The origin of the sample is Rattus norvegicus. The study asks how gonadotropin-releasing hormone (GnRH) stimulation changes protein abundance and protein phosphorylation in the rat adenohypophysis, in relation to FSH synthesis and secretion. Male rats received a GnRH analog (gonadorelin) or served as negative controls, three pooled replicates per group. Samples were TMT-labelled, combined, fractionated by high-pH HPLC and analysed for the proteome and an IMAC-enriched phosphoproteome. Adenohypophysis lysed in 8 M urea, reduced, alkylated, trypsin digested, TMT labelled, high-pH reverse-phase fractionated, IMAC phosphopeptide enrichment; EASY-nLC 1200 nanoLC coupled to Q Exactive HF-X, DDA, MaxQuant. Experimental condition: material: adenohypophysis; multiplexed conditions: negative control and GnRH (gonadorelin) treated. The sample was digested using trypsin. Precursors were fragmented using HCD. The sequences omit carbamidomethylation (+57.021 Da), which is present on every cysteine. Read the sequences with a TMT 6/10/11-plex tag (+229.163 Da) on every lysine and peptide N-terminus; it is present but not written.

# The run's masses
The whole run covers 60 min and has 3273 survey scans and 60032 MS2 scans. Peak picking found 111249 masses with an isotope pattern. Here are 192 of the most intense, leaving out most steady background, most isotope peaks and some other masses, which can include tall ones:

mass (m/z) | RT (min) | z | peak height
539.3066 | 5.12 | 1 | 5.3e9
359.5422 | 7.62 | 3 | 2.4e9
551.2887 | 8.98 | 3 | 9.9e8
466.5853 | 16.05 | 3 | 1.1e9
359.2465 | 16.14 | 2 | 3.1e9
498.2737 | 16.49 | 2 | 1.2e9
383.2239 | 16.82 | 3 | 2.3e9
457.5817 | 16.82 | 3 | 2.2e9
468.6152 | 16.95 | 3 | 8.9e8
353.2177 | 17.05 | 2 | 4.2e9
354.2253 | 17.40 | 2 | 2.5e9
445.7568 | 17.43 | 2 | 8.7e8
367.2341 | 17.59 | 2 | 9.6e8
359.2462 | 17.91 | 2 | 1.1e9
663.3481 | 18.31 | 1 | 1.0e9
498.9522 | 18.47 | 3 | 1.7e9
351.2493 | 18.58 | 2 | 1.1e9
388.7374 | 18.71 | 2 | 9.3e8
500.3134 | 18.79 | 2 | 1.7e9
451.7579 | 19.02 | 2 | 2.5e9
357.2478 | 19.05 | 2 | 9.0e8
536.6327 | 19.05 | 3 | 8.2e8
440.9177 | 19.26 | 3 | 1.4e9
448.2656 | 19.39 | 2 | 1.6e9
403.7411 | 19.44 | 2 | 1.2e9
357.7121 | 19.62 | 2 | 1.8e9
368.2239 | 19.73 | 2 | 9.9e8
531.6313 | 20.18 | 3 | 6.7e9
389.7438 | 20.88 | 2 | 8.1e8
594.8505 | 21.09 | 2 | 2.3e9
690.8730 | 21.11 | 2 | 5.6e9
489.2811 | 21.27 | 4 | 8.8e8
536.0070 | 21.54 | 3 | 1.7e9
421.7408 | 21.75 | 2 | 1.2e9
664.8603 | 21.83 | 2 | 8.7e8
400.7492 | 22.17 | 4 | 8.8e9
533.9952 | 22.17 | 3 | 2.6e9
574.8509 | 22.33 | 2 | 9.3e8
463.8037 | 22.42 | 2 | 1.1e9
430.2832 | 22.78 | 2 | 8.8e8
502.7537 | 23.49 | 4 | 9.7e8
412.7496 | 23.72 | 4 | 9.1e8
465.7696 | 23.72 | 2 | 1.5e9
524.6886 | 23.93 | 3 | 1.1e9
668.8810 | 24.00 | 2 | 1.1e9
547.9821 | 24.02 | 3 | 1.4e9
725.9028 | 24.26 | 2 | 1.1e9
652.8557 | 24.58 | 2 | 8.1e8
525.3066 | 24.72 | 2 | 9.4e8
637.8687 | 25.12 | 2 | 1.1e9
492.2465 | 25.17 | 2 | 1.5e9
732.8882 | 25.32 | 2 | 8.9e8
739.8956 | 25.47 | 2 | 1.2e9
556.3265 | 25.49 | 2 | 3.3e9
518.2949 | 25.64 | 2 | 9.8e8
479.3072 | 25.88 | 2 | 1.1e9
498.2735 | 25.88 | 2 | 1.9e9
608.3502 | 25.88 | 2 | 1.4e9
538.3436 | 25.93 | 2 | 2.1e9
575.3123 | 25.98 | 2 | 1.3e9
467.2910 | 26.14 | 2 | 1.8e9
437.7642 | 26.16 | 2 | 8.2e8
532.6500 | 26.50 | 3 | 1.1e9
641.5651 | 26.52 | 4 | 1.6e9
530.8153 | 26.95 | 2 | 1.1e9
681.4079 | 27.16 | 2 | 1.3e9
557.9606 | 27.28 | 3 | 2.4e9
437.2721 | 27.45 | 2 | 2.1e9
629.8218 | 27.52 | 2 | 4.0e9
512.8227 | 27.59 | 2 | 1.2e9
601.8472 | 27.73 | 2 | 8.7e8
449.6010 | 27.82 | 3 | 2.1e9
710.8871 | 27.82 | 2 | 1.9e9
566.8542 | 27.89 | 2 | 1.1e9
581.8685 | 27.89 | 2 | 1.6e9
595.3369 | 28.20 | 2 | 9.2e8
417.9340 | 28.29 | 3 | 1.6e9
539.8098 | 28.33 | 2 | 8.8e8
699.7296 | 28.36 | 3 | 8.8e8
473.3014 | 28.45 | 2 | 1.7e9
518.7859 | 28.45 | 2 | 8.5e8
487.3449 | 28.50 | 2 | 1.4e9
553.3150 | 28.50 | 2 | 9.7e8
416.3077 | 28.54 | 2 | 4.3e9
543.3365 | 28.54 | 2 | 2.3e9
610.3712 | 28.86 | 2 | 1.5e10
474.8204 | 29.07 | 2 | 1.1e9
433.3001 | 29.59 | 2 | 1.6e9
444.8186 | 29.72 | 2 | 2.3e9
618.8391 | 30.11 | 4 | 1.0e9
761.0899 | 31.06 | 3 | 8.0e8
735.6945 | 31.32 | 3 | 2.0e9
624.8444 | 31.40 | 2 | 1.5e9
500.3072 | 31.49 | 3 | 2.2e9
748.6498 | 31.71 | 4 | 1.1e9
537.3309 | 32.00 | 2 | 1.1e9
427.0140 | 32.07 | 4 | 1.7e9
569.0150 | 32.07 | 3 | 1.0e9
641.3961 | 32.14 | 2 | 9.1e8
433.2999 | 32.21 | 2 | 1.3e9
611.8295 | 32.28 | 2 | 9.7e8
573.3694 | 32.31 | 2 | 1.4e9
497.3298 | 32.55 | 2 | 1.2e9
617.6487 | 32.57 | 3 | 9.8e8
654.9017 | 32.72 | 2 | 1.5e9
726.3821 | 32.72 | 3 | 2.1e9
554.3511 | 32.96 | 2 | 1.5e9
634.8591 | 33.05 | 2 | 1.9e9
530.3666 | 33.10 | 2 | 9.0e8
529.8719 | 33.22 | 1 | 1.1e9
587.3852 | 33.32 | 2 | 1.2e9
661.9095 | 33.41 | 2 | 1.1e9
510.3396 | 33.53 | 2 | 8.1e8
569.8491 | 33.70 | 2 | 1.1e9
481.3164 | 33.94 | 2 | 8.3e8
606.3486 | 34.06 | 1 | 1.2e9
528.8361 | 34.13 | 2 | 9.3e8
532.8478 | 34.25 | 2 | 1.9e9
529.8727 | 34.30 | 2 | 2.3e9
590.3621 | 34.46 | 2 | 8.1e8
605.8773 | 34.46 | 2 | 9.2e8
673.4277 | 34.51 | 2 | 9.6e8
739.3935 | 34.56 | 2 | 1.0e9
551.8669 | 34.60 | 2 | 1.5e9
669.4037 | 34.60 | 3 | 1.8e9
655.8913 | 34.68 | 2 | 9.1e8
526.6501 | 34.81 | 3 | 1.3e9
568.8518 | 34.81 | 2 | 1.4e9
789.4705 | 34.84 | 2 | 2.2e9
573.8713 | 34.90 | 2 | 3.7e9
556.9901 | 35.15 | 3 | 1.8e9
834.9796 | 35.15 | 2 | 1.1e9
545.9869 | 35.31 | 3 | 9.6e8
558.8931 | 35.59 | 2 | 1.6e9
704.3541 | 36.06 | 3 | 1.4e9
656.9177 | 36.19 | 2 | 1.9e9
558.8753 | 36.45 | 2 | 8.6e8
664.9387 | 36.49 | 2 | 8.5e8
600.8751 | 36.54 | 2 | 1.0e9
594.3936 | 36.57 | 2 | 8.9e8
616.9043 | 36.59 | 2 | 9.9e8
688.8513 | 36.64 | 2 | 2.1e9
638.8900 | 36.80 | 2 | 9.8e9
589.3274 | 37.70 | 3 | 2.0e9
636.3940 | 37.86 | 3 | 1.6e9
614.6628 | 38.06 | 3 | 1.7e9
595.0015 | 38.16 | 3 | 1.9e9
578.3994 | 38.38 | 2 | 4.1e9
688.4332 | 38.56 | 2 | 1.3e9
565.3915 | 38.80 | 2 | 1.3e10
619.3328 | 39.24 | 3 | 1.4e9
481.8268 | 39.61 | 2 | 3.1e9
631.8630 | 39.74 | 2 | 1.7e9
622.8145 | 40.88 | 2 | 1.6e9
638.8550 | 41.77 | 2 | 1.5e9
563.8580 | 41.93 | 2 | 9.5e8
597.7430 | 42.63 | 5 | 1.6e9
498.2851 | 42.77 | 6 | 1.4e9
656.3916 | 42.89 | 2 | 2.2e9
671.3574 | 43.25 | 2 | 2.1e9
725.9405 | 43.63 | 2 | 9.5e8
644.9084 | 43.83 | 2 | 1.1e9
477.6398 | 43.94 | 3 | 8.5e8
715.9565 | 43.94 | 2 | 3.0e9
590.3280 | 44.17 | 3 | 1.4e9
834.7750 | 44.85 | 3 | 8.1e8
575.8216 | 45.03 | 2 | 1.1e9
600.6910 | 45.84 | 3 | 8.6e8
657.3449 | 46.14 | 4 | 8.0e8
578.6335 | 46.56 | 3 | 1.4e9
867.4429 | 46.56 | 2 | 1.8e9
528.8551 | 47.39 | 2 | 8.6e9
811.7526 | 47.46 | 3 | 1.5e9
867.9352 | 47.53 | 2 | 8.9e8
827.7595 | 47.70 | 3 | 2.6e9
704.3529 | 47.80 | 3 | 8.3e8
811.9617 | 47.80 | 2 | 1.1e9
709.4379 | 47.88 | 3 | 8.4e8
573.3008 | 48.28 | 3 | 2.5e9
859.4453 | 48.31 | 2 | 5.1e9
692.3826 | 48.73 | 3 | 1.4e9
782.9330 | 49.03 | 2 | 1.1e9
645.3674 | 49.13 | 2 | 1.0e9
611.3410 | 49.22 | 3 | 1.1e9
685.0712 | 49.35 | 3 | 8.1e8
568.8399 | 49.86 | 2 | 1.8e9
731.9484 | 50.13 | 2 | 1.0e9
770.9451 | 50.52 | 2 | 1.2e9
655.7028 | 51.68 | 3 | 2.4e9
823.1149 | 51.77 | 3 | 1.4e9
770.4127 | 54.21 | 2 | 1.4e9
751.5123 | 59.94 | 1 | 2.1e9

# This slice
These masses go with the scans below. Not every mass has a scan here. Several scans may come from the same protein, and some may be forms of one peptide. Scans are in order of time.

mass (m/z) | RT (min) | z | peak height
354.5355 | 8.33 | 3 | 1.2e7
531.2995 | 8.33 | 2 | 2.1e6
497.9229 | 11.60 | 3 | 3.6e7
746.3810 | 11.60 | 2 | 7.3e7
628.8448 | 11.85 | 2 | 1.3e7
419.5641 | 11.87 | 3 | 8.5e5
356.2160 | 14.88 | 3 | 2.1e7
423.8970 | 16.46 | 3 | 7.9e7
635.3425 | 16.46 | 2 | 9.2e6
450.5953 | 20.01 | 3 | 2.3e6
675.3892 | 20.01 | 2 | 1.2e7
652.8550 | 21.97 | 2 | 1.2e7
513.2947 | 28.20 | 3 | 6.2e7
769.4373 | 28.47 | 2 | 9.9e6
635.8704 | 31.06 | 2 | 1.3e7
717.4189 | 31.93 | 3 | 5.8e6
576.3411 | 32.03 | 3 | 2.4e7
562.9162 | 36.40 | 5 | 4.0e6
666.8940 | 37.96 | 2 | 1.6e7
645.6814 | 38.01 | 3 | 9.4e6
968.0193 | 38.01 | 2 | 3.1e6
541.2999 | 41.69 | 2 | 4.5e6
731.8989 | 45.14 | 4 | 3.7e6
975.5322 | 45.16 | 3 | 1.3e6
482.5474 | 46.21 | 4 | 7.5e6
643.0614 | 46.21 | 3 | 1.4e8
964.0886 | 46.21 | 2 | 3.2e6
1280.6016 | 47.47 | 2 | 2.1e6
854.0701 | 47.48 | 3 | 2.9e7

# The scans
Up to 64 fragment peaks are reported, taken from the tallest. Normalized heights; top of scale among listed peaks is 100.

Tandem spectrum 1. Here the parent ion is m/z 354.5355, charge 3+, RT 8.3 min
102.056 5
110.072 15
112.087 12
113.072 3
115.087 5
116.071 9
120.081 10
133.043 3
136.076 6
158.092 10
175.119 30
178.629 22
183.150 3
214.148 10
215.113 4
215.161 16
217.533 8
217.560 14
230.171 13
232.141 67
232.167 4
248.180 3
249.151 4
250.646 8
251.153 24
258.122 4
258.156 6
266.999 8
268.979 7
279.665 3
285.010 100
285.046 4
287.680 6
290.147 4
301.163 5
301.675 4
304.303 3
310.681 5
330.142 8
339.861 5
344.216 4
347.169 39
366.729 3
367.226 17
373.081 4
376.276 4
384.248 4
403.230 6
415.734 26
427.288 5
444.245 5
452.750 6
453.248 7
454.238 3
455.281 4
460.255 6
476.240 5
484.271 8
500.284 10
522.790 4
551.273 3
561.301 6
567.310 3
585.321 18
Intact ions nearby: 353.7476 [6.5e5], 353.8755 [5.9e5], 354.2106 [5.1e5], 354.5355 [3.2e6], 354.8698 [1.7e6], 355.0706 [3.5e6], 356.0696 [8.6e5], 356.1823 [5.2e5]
Best candidate: RDTIN[Deamidated]GR (confidence 99%)
From: Spectrin alpha chain, non-erythrocytic 1 (Sptan1, P16086)
Matched peaks:
ion	m/z
y2	232.141
y3	347.169
y1	175.119
b5++	415.734
b2++	251.153
b3-NH3	585.321
whole tag	230.171
immonium R-NH3	112.087
y1-NH3	158.092
y3-NH3	330.142
b2-NH3	484.271
y4	460.255
y5	561.301
b6++	444.245
y2-NH3	215.113
b3++	301.675

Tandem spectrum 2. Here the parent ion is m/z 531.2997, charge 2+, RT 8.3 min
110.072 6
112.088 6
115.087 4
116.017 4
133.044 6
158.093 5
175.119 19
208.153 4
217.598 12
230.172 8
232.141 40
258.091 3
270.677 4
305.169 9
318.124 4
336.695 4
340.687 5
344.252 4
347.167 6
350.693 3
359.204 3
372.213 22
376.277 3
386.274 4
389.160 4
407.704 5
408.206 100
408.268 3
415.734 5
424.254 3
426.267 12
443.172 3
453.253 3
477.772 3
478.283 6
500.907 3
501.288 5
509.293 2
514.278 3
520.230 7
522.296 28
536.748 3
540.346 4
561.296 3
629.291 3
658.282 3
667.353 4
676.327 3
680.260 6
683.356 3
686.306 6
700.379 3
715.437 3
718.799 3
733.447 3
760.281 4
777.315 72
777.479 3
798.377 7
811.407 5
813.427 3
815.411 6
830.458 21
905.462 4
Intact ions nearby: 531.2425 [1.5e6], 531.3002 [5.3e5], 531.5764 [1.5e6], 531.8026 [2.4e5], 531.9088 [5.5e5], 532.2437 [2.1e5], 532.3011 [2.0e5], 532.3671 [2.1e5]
The same neutral mass as scan 1, in a different charge state and at about the same time. Shared peaks include scan 1's b5++, y1, y2, y3 and y5.
Best candidate: RDTIN[Deamidated]GR (confidence 95%)
From: Spectrin alpha chain, non-erythrocytic 1 (Sptan1, P16086)
Matched peaks:
ion	m/z
y2	232.141
precursor-H2O++	522.296
b5	830.458
y1	175.119
whole tag	230.172
immonium R-NH3	112.088
y3	347.167
y1-NH3	158.093
b2	501.288
b5++	415.734
b1	386.274
b5-NH3	813.427
y5	561.296
y6	676.327
b4	715.437

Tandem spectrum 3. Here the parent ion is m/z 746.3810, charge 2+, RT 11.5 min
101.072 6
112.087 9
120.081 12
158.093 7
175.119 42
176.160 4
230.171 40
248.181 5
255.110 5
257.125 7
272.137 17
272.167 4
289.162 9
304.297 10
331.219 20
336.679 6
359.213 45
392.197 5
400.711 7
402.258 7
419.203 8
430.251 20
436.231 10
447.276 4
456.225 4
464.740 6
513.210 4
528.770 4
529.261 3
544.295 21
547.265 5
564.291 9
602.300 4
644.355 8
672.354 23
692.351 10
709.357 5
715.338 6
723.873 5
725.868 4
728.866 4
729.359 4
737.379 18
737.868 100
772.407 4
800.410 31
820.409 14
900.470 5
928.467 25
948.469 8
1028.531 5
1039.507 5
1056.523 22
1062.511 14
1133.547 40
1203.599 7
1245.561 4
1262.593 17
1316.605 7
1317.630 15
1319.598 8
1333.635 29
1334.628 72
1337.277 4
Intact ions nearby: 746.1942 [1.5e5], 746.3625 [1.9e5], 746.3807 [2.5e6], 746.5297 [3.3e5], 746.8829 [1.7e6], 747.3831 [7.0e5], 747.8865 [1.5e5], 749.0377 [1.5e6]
Best candidate: EANQQQQFNR (confidence 99%)
From: Spectrin alpha chain, non-erythrocytic 1 (Sptan1, P16086)
Matched peaks:
ion	m/z
precursor-NH3++	737.868
b1	359.213
y1	175.119
whole tag	230.171
y9	1133.547
b5	800.410
b6	928.467
b4	672.354
b7	1056.523
b3	544.295
b2	430.251
a1	331.219
precursor-H2O++	737.379
y2-NH3	272.137
b9	1317.630
y6	820.409
y8	1062.511
immonium F	120.081
y5	692.351
y3	436.231
immonium R-NH3	112.087
y2	289.162
y4	564.291
y7	948.469
a4	644.355
y3-NH3	419.203
b8	1203.599
y1-NH3	158.093
internal QQ	257.125
a2	402.258
immonium Q	101.072
y4-NH3	547.265
a7	1028.531
b7-NH3	1039.507
a6	900.470

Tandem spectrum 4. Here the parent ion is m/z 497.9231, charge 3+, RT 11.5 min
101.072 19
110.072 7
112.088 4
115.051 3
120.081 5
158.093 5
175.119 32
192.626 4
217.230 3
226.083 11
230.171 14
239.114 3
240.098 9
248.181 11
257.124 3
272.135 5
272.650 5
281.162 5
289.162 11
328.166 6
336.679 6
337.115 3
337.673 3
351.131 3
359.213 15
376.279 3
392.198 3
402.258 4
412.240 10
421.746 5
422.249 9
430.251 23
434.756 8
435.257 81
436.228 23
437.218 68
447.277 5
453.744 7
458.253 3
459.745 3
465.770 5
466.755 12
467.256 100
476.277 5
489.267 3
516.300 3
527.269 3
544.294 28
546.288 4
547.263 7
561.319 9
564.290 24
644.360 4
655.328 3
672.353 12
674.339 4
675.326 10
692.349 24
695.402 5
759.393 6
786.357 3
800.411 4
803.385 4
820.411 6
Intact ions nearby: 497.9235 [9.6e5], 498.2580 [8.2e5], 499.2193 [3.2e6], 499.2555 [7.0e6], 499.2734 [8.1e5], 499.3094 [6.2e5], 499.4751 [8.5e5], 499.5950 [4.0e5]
The same neutral mass as scan 3, in a different charge state and at about the same time. Recurring here: that scan's b4, b5, y1, y2, y3, y4, y5 and y6.
Best candidate: EANQQQQFNR (confidence 99%)
From: Spectrin alpha chain, non-erythrocytic 1 (Sptan1, P16086)
Matched peaks:
ion	m/z
y1	175.119
b3	544.294
y5	692.349
y4	564.290
y3	436.228
b2	430.251
immonium Q	101.072
b1	359.213
whole tag	230.171
b4	672.353
y2	289.162
b2-H2O	412.240
y5-NH3	675.326
y4-NH3	547.263
y6	820.411
immonium F	120.081
y2-NH3	272.135
y1-NH3	158.093
a4	644.360
immonium R-NH3	112.088
y6-NH3	803.385
b5	800.411
a2	402.258
a3	516.300
b3-NH3	527.269
b4-NH3	655.328

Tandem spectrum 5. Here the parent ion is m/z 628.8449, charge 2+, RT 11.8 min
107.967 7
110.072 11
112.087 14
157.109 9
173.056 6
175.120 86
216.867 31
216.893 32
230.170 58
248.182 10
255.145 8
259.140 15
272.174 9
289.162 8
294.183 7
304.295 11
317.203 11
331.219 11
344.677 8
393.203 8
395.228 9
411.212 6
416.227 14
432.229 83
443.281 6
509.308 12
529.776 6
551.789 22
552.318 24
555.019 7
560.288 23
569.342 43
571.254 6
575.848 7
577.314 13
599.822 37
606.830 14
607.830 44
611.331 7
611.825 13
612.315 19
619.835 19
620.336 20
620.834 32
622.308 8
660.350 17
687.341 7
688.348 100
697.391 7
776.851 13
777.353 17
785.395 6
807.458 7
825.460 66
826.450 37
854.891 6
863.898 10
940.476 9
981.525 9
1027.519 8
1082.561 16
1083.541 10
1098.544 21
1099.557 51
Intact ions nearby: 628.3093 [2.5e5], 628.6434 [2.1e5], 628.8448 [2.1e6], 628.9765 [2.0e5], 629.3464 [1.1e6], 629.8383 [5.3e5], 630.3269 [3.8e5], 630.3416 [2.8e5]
Best candidate: SDQQPPVTR (confidence 99%)
From: Inositol polyphosphate-4-phosphatase type I A (Inpp4a, Q62784)
Matched peaks:
ion	m/z
b4	688.348
y1	175.120
b2	432.229
y7	825.460
whole tag	230.170
y5	569.342
y5-NH3	552.318
b3	560.288
precursor-NH3++	620.336
precursor-H2O++	619.835
a4	660.350
b8	1082.561
y2-NH3	259.140
immonium R-NH3	112.087
b1	317.203
y8	940.476
b7	981.525
internal PPVT	395.228
y1-H2O	157.109
internal PPV	294.183
y6	697.391
y7-H2O	807.458
b5	785.395

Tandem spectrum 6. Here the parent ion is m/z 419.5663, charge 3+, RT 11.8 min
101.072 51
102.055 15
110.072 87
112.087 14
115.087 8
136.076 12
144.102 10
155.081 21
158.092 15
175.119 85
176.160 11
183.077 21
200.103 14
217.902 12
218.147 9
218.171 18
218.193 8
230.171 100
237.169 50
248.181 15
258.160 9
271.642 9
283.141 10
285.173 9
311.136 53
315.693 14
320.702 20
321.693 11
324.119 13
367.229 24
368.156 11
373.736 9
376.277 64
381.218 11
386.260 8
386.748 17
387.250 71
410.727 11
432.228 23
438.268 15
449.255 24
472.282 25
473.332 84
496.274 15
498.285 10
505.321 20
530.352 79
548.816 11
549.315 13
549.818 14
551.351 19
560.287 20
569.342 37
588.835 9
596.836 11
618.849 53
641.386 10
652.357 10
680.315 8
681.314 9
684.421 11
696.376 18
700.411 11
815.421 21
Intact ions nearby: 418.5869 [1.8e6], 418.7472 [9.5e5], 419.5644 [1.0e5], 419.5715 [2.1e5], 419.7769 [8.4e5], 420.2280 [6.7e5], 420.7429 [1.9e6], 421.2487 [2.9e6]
The same neutral mass as scan 5, in a different charge state and at about the same time. The peaks in common include that scan's b2, b3, y1 and y5.
Best candidate: SDQQPPVTR (confidence 90%)
From: Inositol polyphosphate-4-phosphatase type I A (Inpp4a, Q62784)
Matched peaks:
ion	m/z
whole tag	230.171
y1	175.119
immonium Q	101.072
y5	569.342
y4	472.282
b2	432.228
b3	560.287
y1-NH3	158.092
immonium R-NH3	112.087
y5++	285.173

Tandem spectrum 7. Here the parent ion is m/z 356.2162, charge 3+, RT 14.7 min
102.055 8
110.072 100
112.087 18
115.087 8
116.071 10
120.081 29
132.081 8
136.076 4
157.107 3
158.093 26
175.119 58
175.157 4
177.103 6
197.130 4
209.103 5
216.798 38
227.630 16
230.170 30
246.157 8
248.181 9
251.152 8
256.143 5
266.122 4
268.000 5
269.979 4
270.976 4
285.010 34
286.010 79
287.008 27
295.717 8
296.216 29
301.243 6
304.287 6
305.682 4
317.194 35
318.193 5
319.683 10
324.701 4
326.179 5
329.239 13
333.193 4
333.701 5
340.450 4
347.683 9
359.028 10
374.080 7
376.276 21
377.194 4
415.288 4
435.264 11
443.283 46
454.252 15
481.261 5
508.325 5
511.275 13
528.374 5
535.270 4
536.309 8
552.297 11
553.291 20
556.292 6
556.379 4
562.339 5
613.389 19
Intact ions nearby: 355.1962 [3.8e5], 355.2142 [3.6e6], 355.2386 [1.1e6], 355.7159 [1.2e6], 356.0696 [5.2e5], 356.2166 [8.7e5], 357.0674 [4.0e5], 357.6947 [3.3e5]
Best candidate: VNLGHAAR (confidence 99%)
From: Echinoderm microtubule-associated protein-like 5 (Eml5, Q6ED65)
Matched peaks:
ion	m/z
immonium H	110.072
y1	175.119
b2	443.283
y3	317.194
whole tag	230.170
y1-NH3	158.093
b4	613.389
immonium R-NH3	112.087
y4++	227.630
y4	454.252
y5	511.275
b1	329.239
y2	246.157
a1	301.243
a3	528.374
y5++	256.143
a2	415.288
y1-H2O	157.107

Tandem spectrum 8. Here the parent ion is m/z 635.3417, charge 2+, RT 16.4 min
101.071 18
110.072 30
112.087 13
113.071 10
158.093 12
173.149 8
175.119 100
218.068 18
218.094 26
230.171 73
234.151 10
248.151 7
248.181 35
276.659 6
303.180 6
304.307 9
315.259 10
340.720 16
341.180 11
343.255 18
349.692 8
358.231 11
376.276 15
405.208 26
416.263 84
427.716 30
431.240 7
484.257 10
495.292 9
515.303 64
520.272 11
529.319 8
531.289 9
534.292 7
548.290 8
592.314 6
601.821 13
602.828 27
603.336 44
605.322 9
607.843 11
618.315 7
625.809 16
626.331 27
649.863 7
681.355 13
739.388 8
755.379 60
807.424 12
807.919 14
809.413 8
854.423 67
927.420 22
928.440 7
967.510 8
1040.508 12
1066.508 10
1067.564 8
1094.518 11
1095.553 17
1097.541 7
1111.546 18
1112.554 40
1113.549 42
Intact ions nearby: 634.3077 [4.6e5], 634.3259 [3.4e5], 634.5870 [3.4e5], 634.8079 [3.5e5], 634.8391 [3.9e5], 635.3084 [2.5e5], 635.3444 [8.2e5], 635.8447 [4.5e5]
Best candidate: LGDSHDLQR (confidence 99%)
From: Spectrin alpha chain, non-erythrocytic 1 (Sptan1, P16086)
Matched peaks:
ion	m/z
y1	175.119
y3	416.263
whole tag	230.171
b6	854.423
b3	515.303
y6	755.379
immonium H	110.072
b6++	427.716
precursor-H2O++	626.331
y8	927.420
b1	343.255
immonium Q	101.071
b8	1095.553
immonium R-NH3	112.087
y1-NH3	158.093
a1	315.259
b7++	484.257
y4	531.289
a8	1067.564
b8++	548.290
b7	967.510
b5	739.388
y2	303.180

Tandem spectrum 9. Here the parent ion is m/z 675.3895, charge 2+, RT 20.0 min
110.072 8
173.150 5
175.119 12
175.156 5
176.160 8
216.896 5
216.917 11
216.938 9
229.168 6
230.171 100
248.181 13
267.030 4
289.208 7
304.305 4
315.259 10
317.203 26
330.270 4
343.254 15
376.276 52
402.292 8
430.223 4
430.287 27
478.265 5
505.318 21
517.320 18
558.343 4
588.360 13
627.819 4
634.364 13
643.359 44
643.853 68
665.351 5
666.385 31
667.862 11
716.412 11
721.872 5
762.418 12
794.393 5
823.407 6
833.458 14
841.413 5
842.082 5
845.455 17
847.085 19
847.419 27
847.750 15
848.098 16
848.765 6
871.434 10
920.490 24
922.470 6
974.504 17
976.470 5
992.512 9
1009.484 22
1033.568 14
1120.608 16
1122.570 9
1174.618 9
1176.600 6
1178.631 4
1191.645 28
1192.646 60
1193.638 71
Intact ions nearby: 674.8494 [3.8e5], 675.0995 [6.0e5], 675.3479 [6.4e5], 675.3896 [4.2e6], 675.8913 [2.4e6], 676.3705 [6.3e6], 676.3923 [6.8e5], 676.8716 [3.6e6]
Best candidate: SLSAQEEK (confidence 99%)
From: Spectrin alpha chain, non-erythrocytic 1 (Sptan1, P16086)
Matched peaks:
ion	m/z
whole tag	230.171
y1	376.276
precursor-H2O++	666.385
b2	430.287
b1	317.203
y6	920.490
y2	505.318
b3	517.320
b7	974.504
b6	845.455
y7	1033.568
y5	833.458
b4	588.360
y3	634.364
y4	762.418
b5	716.412
a2	402.292
a1	289.208

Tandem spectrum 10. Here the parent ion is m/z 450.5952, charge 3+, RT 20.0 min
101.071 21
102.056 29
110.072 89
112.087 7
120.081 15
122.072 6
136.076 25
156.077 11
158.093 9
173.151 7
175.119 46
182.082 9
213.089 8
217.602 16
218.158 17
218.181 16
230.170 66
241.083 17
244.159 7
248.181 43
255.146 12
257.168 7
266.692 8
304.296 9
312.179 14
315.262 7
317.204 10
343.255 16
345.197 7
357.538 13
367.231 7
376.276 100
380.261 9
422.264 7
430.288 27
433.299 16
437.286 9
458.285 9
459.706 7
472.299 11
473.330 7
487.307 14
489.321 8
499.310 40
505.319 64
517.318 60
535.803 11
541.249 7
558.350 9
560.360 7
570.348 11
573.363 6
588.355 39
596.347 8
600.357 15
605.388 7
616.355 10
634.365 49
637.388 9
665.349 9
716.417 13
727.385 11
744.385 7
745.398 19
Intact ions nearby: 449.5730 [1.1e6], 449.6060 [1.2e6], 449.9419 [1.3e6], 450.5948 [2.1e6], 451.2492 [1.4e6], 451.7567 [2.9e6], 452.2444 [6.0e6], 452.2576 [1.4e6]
The same neutral mass as scan 9, in a different charge state and at about the same time. Recurring here: scan 9's b1, b2, b3, b4, b5, y1, y2 and y3.
Best candidate: SLSAQEEK (confidence 99%)
From: Spectrin alpha chain, non-erythrocytic 1 (Sptan1, P16086)
Matched peaks:
ion	m/z
y1	376.276
whole tag	230.170
y2	505.319
b3	517.318
y3	634.365
b3-H2O	499.310
b4	588.355
immonium E	102.056
b2	430.288
immonium Q	101.071
y4-NH3	745.398
y2-H2O	487.307
b5	716.417
b4-H2O	570.348
b1	317.204
y3-H2O	616.355
a3	489.321
a4	560.360
y7+++	345.197
y2-H2O++	244.159

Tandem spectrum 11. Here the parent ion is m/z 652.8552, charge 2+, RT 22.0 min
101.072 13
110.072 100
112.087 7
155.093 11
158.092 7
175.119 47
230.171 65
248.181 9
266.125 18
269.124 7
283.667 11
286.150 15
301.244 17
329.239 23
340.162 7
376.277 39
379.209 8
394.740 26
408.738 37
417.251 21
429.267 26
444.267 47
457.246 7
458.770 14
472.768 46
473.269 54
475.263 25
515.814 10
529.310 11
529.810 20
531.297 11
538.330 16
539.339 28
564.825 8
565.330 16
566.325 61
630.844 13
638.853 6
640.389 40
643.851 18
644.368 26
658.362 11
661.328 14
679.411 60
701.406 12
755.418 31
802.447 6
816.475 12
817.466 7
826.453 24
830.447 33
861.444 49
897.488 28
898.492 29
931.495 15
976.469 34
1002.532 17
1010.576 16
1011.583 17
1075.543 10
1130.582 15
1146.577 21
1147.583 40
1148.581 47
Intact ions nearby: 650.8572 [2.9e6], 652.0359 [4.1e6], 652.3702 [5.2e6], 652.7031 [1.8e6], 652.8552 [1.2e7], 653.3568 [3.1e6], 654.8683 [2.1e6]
Best candidate: VN[Deamidated]SLGETAQR (confidence 99%)
From: Spectrin alpha chain, non-erythrocytic 1 (Sptan1, P16086)
Matched peaks:
ion	m/z
whole tag	230.171
y8	861.444
y1	175.119
b2	444.267
y9	976.469
b6	830.447
y4	475.263
b1	329.239
precursor-H2O++	643.851
a1	301.244
b8	1002.532
b7	931.495
b9	1130.582
y2-NH3	286.150
y6	661.328
immonium Q	101.072
b5	701.406
b3	531.297
immonium R-NH3	112.087
y1-NH3	158.092
a6	802.447

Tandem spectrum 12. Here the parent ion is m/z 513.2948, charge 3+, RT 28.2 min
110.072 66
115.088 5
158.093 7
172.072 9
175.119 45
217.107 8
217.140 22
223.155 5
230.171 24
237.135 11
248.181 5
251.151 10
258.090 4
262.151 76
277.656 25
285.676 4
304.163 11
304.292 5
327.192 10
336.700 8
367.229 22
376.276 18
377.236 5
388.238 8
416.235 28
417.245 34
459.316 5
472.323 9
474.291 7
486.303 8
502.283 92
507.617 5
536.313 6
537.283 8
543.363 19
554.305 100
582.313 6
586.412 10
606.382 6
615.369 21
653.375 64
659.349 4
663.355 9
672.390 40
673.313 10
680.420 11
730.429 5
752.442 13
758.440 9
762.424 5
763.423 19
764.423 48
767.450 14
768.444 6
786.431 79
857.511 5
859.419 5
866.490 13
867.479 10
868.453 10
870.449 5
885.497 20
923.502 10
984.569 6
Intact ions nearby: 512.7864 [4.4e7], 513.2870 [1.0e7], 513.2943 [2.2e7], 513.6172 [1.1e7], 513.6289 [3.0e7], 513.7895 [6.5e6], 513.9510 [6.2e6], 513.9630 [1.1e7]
Best candidate: TGNLGNVVHIER (confidence 99%)
From: Ribosomal protein L22 like 1 (Rpl22l1, A6IHJ4)
Matched peaks:
ion	m/z
y4	554.305
b3	502.283
b6	786.431
immonium H	110.072
y5	653.375
y1	175.119
b5	672.390
y3	417.245
y4++	277.656
whole tag	230.171
b4	615.369
b7	885.497
y7	866.490
y6	752.442
y2	304.163
internal VH	237.135
y8	923.502
y5++	327.192
b7-H2O	867.479
internal HI	251.151
a6	758.440
internal GN	172.072
b2	388.238
y4-NH3	537.283
y1-NH3	158.093
a3	474.291
b8	984.569
internal HI-CO	223.155
precursor-NH3+++	507.617
a7	857.511

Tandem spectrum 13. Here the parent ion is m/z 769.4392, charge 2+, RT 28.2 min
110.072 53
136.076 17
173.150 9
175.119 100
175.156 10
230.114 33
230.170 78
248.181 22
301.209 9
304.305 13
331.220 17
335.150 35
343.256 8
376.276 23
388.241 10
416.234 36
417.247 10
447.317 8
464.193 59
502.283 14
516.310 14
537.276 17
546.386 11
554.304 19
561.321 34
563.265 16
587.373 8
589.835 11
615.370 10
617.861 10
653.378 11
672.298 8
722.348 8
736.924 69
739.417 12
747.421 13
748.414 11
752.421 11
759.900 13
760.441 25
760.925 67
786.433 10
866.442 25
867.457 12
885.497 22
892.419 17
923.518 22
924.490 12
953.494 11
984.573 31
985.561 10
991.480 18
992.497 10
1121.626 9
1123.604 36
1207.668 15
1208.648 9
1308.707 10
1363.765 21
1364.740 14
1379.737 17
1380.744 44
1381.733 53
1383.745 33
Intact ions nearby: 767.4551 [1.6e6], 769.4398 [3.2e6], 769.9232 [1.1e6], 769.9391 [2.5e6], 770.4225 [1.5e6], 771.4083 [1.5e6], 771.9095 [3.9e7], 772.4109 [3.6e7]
The same neutral mass as scan 12, at another charge and at about the same time. The peaks in common include scan 12's b6, b7, b8, y1, y3, y4, y5 and y8.
Best candidate: TGNLGNVVHIER (confidence 99%)
From: Ribosomal protein L22 like 1 (Rpl22l1, A6IHJ4)
Matched peaks:
ion	m/z
y1	175.119
whole tag	230.170
precursor-NH3++	760.925
immonium H	110.072
b9++	561.321
b8	984.573
precursor-H2O++	760.441
b7	885.497
y8	923.518
b11	1363.765
y4	554.304
b1	331.220
y4-NH3	537.276
y11	1207.668
b3	502.283
y5	653.378
b10++	617.861
b2	388.241
b6	786.433
b4	615.370
y3	417.247
b9	1121.626
a4	587.373

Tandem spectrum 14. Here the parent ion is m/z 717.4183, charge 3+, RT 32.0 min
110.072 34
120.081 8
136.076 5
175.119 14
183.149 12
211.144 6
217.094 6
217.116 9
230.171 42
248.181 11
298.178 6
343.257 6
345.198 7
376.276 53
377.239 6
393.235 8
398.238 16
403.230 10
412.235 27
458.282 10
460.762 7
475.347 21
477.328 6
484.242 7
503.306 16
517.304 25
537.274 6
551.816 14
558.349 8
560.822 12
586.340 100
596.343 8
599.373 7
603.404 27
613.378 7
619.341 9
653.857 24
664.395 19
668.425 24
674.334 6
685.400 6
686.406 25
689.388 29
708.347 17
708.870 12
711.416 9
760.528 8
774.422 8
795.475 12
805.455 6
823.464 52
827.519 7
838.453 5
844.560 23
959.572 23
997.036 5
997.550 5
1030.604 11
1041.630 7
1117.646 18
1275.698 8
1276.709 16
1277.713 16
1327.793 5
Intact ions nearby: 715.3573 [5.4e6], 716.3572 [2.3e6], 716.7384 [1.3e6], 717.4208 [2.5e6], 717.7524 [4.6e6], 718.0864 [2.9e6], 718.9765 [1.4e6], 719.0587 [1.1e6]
Best candidate: LQQSHPLSAN[Deamidated]QIQVK (confidence 99%)
From: Spectrin alpha chain, non-erythrocytic 1 (Sptan1, P16086)
Matched peaks:
ion	m/z
y1	376.276
b5	823.464
whole tag	230.171
immonium H	110.072
y3	603.404
b5++	412.235
b7++	517.304
b4	686.406
b10++	653.857
y6	959.572
y5	844.560
y2	475.347
y10++	664.395
y8	1117.646
b8-H2O++	551.816
b8++	560.822
b11-H2O++	708.870
a5	795.475
internal PL-CO	183.149
y7	1030.604
b5-H2O++	403.230
precursor-H2O+++	711.416
b12++	774.422
b9++	596.343
b6++	460.762
y5-NH3	827.519
b3	599.373
internal PLSAN[Deamidated]	484.242
b5-H2O	805.455
internal PL	211.144
internal PLS	298.178
b1	343.257
y10	1327.793
b13++	838.453

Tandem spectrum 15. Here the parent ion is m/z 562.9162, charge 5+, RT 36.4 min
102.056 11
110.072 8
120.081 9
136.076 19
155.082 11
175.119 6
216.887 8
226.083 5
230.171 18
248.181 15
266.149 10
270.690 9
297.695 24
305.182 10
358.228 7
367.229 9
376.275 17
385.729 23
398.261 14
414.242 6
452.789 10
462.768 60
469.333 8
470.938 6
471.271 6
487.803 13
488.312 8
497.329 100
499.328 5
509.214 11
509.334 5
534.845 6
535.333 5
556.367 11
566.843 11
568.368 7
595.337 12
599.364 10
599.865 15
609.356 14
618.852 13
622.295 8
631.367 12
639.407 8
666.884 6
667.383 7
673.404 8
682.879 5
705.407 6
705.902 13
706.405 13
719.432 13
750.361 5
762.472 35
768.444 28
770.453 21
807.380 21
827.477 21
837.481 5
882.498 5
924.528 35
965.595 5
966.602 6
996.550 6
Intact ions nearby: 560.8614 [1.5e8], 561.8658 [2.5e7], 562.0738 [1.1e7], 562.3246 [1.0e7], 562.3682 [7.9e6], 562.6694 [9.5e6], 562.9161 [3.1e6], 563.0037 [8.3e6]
Best candidate: M[Oxidation]KGLIDEANQDFTNRINK (confidence 90%)
From: Fibrinogen alpha chain (Fga, P06399)
Matched peaks:
ion	m/z
whole tag	230.171
y1	376.275
y6++	487.803
y8++	618.852
b7++	631.367
b6++	566.843
immonium E	102.056
b4++	452.789
immonium F	120.081
b8++ iso1	667.383
b8++	666.884
y9++	682.879
b5++	509.334

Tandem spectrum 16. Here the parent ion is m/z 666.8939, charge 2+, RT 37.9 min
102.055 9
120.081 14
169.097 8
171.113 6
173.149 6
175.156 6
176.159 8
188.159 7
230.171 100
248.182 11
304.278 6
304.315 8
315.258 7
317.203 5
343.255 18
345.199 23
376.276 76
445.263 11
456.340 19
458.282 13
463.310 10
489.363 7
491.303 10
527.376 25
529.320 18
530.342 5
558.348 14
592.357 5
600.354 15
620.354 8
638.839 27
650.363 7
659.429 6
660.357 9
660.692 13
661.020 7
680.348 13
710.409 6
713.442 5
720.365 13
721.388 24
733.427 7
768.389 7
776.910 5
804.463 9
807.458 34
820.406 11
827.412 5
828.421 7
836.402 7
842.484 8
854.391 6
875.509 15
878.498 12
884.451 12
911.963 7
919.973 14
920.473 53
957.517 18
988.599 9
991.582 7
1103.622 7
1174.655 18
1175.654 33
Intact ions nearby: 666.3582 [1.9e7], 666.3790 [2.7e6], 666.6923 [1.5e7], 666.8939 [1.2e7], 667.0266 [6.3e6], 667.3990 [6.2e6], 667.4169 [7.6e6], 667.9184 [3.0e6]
Best candidate: DLAALEDK (confidence 99%)
From: Spectrin alpha chain, non-erythrocytic 1 (Sptan1, P16086)
Matched peaks:
ion	m/z
whole tag	230.171
y1	376.276
b1	345.199
b3	529.320
b7	957.517
y6	875.509
b4	600.354
b2	458.282
y2	491.303
y7	988.599
immonium E	102.055
y5	804.463
b6	842.484
y3	620.354
y4	733.427
a1	317.203
b5	713.442

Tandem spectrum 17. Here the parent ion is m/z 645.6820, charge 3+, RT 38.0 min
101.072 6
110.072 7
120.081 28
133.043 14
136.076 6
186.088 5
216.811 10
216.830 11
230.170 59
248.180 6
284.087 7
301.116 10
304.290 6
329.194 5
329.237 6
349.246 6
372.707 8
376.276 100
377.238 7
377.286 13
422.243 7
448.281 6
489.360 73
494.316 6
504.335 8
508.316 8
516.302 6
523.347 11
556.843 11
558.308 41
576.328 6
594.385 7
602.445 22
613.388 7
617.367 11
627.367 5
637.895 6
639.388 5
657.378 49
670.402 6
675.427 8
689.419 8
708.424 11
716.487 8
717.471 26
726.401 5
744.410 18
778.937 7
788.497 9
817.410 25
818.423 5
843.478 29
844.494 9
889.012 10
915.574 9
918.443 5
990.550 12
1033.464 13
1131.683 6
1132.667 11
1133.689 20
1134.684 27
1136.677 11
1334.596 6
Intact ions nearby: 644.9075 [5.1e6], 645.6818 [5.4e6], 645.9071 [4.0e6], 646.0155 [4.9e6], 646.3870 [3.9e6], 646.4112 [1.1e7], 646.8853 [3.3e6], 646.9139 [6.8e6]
Best candidate: VNDVCTN[Deamidated]GQDLIK (confidence 90%); else VNDVCTNGQ[Deamidated]DLIK (confidence 5%)
The doubt is over which residue is modified.
From: Spectrin alpha chain, non-erythrocytic 1 (Sptan1, P16086)
Matched peaks (first sequence):
ion	m/z
y1	376.276
y2	489.360
whole tag	230.170
b4	657.378
b3	558.308
y4	717.471
b5	817.410
y3	602.445
immonium C(cam)	133.043
internal N[Deamidated]GQ	301.116
b1	329.237
immonium Q	101.072

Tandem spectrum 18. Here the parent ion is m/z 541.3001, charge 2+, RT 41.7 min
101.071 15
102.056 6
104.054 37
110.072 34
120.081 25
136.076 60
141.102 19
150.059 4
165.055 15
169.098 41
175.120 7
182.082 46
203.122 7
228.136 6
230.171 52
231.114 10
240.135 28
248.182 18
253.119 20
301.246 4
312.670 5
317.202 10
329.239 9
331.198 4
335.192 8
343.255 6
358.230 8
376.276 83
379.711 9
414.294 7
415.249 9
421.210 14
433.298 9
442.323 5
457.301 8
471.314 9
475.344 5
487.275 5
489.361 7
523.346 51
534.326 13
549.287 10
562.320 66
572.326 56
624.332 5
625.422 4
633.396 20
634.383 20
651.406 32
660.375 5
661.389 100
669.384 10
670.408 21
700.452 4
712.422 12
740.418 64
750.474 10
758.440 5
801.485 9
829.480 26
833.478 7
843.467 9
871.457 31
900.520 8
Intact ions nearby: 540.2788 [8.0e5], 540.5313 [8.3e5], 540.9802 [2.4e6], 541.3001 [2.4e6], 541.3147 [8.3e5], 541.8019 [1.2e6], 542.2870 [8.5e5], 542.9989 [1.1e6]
Best candidate: QGFVPAAY (confidence 99%)
From: Spectrin alpha chain, non-erythrocytic 1 (Sptan1, P16086)
Matched peaks:
ion	m/z
b4	661.389
b3	562.320
immonium Y	136.076
whole tag	230.171
y1	182.082
internal PAA	240.135
b6	829.480
immonium F	120.081
a4	633.396
y2	253.119
immonium Q	101.071
y4	421.210
a3	534.326
b2	415.249
a6	801.485
b1	358.230
b7	900.520
b5	758.440

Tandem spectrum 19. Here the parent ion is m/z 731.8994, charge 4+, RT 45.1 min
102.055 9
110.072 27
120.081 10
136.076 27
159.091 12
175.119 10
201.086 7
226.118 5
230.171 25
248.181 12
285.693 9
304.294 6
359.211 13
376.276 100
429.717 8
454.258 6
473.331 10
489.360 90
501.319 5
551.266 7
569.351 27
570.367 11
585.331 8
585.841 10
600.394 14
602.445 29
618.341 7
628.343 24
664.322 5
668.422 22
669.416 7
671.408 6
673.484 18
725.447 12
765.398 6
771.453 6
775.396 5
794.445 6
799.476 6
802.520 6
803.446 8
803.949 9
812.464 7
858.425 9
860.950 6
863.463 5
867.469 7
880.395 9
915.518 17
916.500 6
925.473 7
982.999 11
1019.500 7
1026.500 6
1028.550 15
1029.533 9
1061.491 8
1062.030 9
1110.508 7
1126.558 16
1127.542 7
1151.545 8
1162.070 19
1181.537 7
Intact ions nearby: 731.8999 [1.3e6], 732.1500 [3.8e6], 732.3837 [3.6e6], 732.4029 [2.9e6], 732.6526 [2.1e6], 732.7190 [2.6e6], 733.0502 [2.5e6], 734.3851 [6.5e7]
Best candidate: EPIVGSTDYGKDEDSAEALLK (confidence 99%)
From: Spectrin alpha chain, non-erythrocytic 1 (Sptan1, P16086)
Matched peaks:
ion	m/z
y1	376.276
y2	489.360
y3	602.445
immonium Y	136.076
b3	569.351
whole tag	230.171
b4	668.422
b18++	1162.070
y4	673.484
b17++	1126.558
b8	1028.550
b1	359.211
b5	725.447
b14++	982.999
b11++ iso1	803.949
b16++	1062.030
immonium E	102.055
b11++	803.446
b13++	925.473
internal AE	201.086
b6	812.464
b6-H2O	794.445
b15++	1026.500
y5	802.520
b12++	860.950

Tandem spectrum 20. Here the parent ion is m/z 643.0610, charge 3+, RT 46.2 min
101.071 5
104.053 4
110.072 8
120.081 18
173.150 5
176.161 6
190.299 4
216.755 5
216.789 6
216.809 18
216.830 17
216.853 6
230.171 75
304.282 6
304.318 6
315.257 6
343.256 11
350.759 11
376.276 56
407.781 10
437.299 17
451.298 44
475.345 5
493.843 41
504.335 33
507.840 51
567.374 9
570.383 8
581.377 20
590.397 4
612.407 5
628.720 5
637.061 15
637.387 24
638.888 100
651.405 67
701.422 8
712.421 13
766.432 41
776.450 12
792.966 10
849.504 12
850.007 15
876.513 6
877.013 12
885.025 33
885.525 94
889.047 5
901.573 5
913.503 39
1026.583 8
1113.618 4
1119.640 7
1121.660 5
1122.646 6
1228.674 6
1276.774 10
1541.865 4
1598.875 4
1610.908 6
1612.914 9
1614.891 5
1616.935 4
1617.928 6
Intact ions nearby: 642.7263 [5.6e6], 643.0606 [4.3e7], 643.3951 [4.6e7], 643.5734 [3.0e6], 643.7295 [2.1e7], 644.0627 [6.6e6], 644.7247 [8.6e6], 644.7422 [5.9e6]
Best candidate: LKNSLFDFQK (confidence 99%)
From: Fibrinogen alpha chain (Fga, P06399)
Matched peaks:
ion	m/z
b7++	638.888
whole tag	230.171
y3	651.405
y1	376.276
b5++	507.840
b4++	451.298
y4	766.432
y5	913.503
y2	504.335
precursor-NH3+++	637.387
b6++	581.377
immonium F	120.081
precursor-H2O+++	637.061
b8++	712.421
b9++	776.450
b1	343.256
b2++	350.759
y9++	792.966
b3++	407.781
b7	1276.774
y6	1026.583
a1	315.257
immonium Q	101.071
y7	1113.618

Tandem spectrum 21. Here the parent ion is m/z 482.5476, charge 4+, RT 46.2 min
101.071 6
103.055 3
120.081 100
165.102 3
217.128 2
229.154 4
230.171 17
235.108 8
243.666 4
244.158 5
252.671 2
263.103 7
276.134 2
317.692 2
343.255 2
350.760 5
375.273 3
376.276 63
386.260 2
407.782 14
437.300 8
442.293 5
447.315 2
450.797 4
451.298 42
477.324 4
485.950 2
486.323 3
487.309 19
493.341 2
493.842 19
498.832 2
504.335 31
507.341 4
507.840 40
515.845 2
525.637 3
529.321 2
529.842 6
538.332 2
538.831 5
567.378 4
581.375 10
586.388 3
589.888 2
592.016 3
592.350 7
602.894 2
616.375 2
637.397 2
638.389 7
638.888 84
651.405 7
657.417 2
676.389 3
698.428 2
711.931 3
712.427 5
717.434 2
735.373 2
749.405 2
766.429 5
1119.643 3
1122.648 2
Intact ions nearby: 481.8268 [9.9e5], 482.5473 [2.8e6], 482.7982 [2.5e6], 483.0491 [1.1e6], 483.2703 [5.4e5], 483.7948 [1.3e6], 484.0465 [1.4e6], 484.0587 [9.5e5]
The same neutral mass as scan 20, at another charge and at about the same time. The peaks in common include that scan's b5++, b6++, b7++, b8++, y1, y2, y3 and y4.
Best candidate: LKNSLFDFQK (confidence 99%)
From: Fibrinogen alpha chain (Fga, P06399)
Matched peaks:
ion	m/z
immonium F	120.081
b7++	638.888
y1	376.276
b4++	451.298
b5++	507.840
y2	504.335
y2-NH3	487.309
whole tag	230.171
b3++	407.782
b6++	581.375
internal FD-CO	235.108
y3	651.405
internal FD	263.103
immonium Q	101.071
y2-NH3++	244.158
b4-H2O++	442.293
y4	766.429
b2++	350.760
b8++	712.427
y2-H2O	486.323
y2++	252.671
b5-H2O++	498.832
internal FQ	276.134
y4-NH3	749.405
b1	343.255
y3-NH3++	317.692

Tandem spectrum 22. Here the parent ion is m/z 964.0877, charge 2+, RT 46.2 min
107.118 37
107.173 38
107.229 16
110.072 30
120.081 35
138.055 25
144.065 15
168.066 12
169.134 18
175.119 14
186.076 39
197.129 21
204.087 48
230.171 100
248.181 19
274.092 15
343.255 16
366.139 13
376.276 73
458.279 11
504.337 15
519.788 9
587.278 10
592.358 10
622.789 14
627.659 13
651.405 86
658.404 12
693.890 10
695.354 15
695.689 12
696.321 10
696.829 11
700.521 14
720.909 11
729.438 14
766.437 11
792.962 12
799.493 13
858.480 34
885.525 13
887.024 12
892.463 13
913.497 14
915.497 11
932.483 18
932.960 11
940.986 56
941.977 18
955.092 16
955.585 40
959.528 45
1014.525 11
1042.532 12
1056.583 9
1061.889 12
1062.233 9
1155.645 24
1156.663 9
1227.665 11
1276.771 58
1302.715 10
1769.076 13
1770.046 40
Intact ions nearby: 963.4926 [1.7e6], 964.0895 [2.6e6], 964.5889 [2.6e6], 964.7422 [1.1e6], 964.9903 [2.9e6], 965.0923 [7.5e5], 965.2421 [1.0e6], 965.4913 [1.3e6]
The same neutral mass as scan 20, in a different charge state and at about the same time. Shared peaks include that scan's b1, b7, y1, y2, y3, y4, y5 and y9++.
Best candidate: LKNSLFDFQK (confidence 99%)
From: Fibrinogen alpha chain (Fga, P06399)
Matched peaks:
ion	m/z
whole tag	230.171
y3	651.405
y1	376.276
b7	1276.771
precursor-NH3++	955.585
immonium F	120.081
b1	343.255
precursor-H2O++	955.092
y2	504.337
b2	700.521
y5	913.497
y9++	792.962
y8	1227.665
y4	766.437

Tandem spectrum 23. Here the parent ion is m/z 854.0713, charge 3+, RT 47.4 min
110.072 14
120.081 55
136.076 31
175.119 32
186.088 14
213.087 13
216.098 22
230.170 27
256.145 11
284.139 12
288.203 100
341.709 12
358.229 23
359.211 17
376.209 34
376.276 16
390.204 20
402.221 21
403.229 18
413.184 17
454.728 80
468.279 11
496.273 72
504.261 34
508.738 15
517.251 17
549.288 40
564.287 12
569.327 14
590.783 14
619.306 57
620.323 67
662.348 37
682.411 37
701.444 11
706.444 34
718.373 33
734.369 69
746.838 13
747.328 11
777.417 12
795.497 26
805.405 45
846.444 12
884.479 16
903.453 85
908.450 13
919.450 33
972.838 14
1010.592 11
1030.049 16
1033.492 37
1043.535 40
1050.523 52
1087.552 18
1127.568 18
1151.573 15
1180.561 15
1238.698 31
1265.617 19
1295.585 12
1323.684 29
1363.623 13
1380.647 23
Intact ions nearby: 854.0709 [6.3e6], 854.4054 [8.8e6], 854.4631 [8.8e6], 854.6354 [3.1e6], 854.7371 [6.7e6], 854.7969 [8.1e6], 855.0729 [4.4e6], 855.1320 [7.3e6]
Best candidate: GDFANANNFDNTFGQVSEDLR (confidence 99%)
From: Fibrinogen alpha chain (Fga, P06399)
Matched peaks:
ion	m/z
y2	288.203
y8	903.453
b5	734.369
b4	620.323
y5	619.306
immonium F	120.081
y9	1050.523
b6	805.405
b3	549.288
b8	1033.492
y6	718.373
b7	919.450
y1	175.119
whole tag	230.170
y12	1380.647
internal NT	216.098
b2	402.221
y11	1265.617
y3	403.229
y9-NH3++	517.251
b9	1180.561
y10	1151.573
internal AN	186.088
y12-NH3	1363.623
b10	1295.585

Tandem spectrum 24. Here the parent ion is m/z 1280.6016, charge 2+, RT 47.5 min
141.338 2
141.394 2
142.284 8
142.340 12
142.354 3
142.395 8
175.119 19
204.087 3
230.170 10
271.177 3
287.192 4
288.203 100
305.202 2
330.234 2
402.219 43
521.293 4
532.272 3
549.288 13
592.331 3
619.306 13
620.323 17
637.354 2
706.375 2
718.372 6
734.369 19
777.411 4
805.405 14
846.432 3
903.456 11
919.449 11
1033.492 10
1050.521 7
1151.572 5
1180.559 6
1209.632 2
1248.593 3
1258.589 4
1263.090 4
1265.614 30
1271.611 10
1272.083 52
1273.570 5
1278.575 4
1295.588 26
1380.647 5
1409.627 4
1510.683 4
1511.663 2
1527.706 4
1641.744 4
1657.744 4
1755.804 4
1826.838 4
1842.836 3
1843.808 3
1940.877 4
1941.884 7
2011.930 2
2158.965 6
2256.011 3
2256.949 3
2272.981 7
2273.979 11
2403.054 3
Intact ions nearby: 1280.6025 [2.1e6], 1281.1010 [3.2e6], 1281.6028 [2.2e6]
Same neutral mass as scan 23, in a different charge state and at about the same time. Shared peaks include that scan's y2, y5, y6, y8, y9, y10, y11 and y12.
Best candidate: GDFANANNFDNTFGQVSEDLR (confidence 99%)
From: Fibrinogen alpha chain (Fga, P06399)
Matched peaks:
ion	m/z
y2	288.203
precursor-NH3++	1272.083
b2	402.219
y11	1265.614
b10	1295.588
b5	734.369
y1	175.119
b4	620.323
b6	805.405
b3	549.288
y5	619.306
b7	919.449
b19 iso1	2273.979
y8	903.456
whole tag	230.170
precursor-H2O++	1271.611
b8	1033.492
b16	1941.884
y9	1050.521
b19	2272.981
y6	718.372
y19	2158.965
b9	1180.559
y12	1380.647
y10	1151.572
y14	1641.744
b1	287.192
y15	1755.804
a6	777.411
y16	1826.838
b12	1510.683
y17	1940.877
b11	1409.627
y13	1527.706
b10-NH3	1278.575
a3	521.293
b13	1657.744
a4	592.331
b15	1842.836
y2-NH3	271.177
y11-NH3	1248.593
y4	532.272
y7	846.432
a5	706.375
y18	2011.930

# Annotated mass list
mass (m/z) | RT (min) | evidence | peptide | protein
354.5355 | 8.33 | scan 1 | RDTIN[Deamidated]GR | Sptan1
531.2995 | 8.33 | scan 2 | RDTIN[Deamidated]GR | Sptan1
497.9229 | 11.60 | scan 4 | EANQQQQFNR | Sptan1
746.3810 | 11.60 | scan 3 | EANQQQQFNR | Sptan1
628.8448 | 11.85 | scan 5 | SDQQPPVTR | Inpp4a
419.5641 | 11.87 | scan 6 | SDQQPPVTR | Inpp4a
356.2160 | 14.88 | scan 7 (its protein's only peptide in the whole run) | VNLGHAAR | Eml5 (rests on one peptide)
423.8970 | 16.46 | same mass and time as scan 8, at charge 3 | LGDSHDLQR | Sptan1
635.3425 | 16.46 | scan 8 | LGDSHDLQR | Sptan1
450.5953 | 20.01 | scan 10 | SLSAQEEK | Sptan1
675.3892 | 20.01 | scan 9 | SLSAQEEK | Sptan1
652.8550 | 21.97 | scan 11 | VN[Deamidated]SLGETAQR | Sptan1
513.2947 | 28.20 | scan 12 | TGNLGNVVHIER | Rpl22l1
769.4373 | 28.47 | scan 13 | TGNLGNVVHIER | Rpl22l1
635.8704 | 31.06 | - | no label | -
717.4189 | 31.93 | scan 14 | LQQSHPLSAN[Deamidated]QIQVK | Sptan1
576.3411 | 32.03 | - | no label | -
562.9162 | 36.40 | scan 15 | M[Oxidation]KGLIDEANQDFTNRINK | Fga
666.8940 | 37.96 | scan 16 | DLAALEDK | Sptan1
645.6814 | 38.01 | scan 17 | VNDVCTN[Deamidated]GQDLIK (site uncertain) | Sptan1
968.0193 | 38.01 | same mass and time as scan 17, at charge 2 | VNDVCTN[Deamidated]GQDLIK (site uncertain) | Sptan1
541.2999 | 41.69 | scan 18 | QGFVPAAY | Sptan1
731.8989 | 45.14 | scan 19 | EPIVGSTDYGKDEDSAEALLK | Sptan1
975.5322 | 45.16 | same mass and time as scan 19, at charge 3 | EPIVGSTDYGKDEDSAEALLK | Sptan1
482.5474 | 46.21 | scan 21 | LKNSLFDFQK | Fga
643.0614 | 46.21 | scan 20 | LKNSLFDFQK | Fga
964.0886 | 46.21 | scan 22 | LKNSLFDFQK | Fga
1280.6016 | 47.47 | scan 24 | GDFANANNFDNTFGQVSEDLR | Fga
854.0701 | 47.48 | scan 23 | GDFANANNFDNTFGQVSEDLR | Fga

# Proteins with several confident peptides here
- Scans 1, 2, 3, 4, 8, 9, 10, 11, 14, 16, 17, 18 and 19: 10 peptides of Spectrin alpha chain, non-erythrocytic 1 (Sptan1, P16086). These scans cover residues 303-310, 321-335, 515-522, 676-685, 910-930, 1013-1020, 1289-1298, 1335-1343, 1739-1745 and 1926-1938 of its 2472 residues.
- Scans 15, 20, 21, 22, 23 and 24: 3 peptides of Fibrinogen alpha chain (Fga, P06399). These scans cover residues 71-98 and 116-136 of its 782 residues.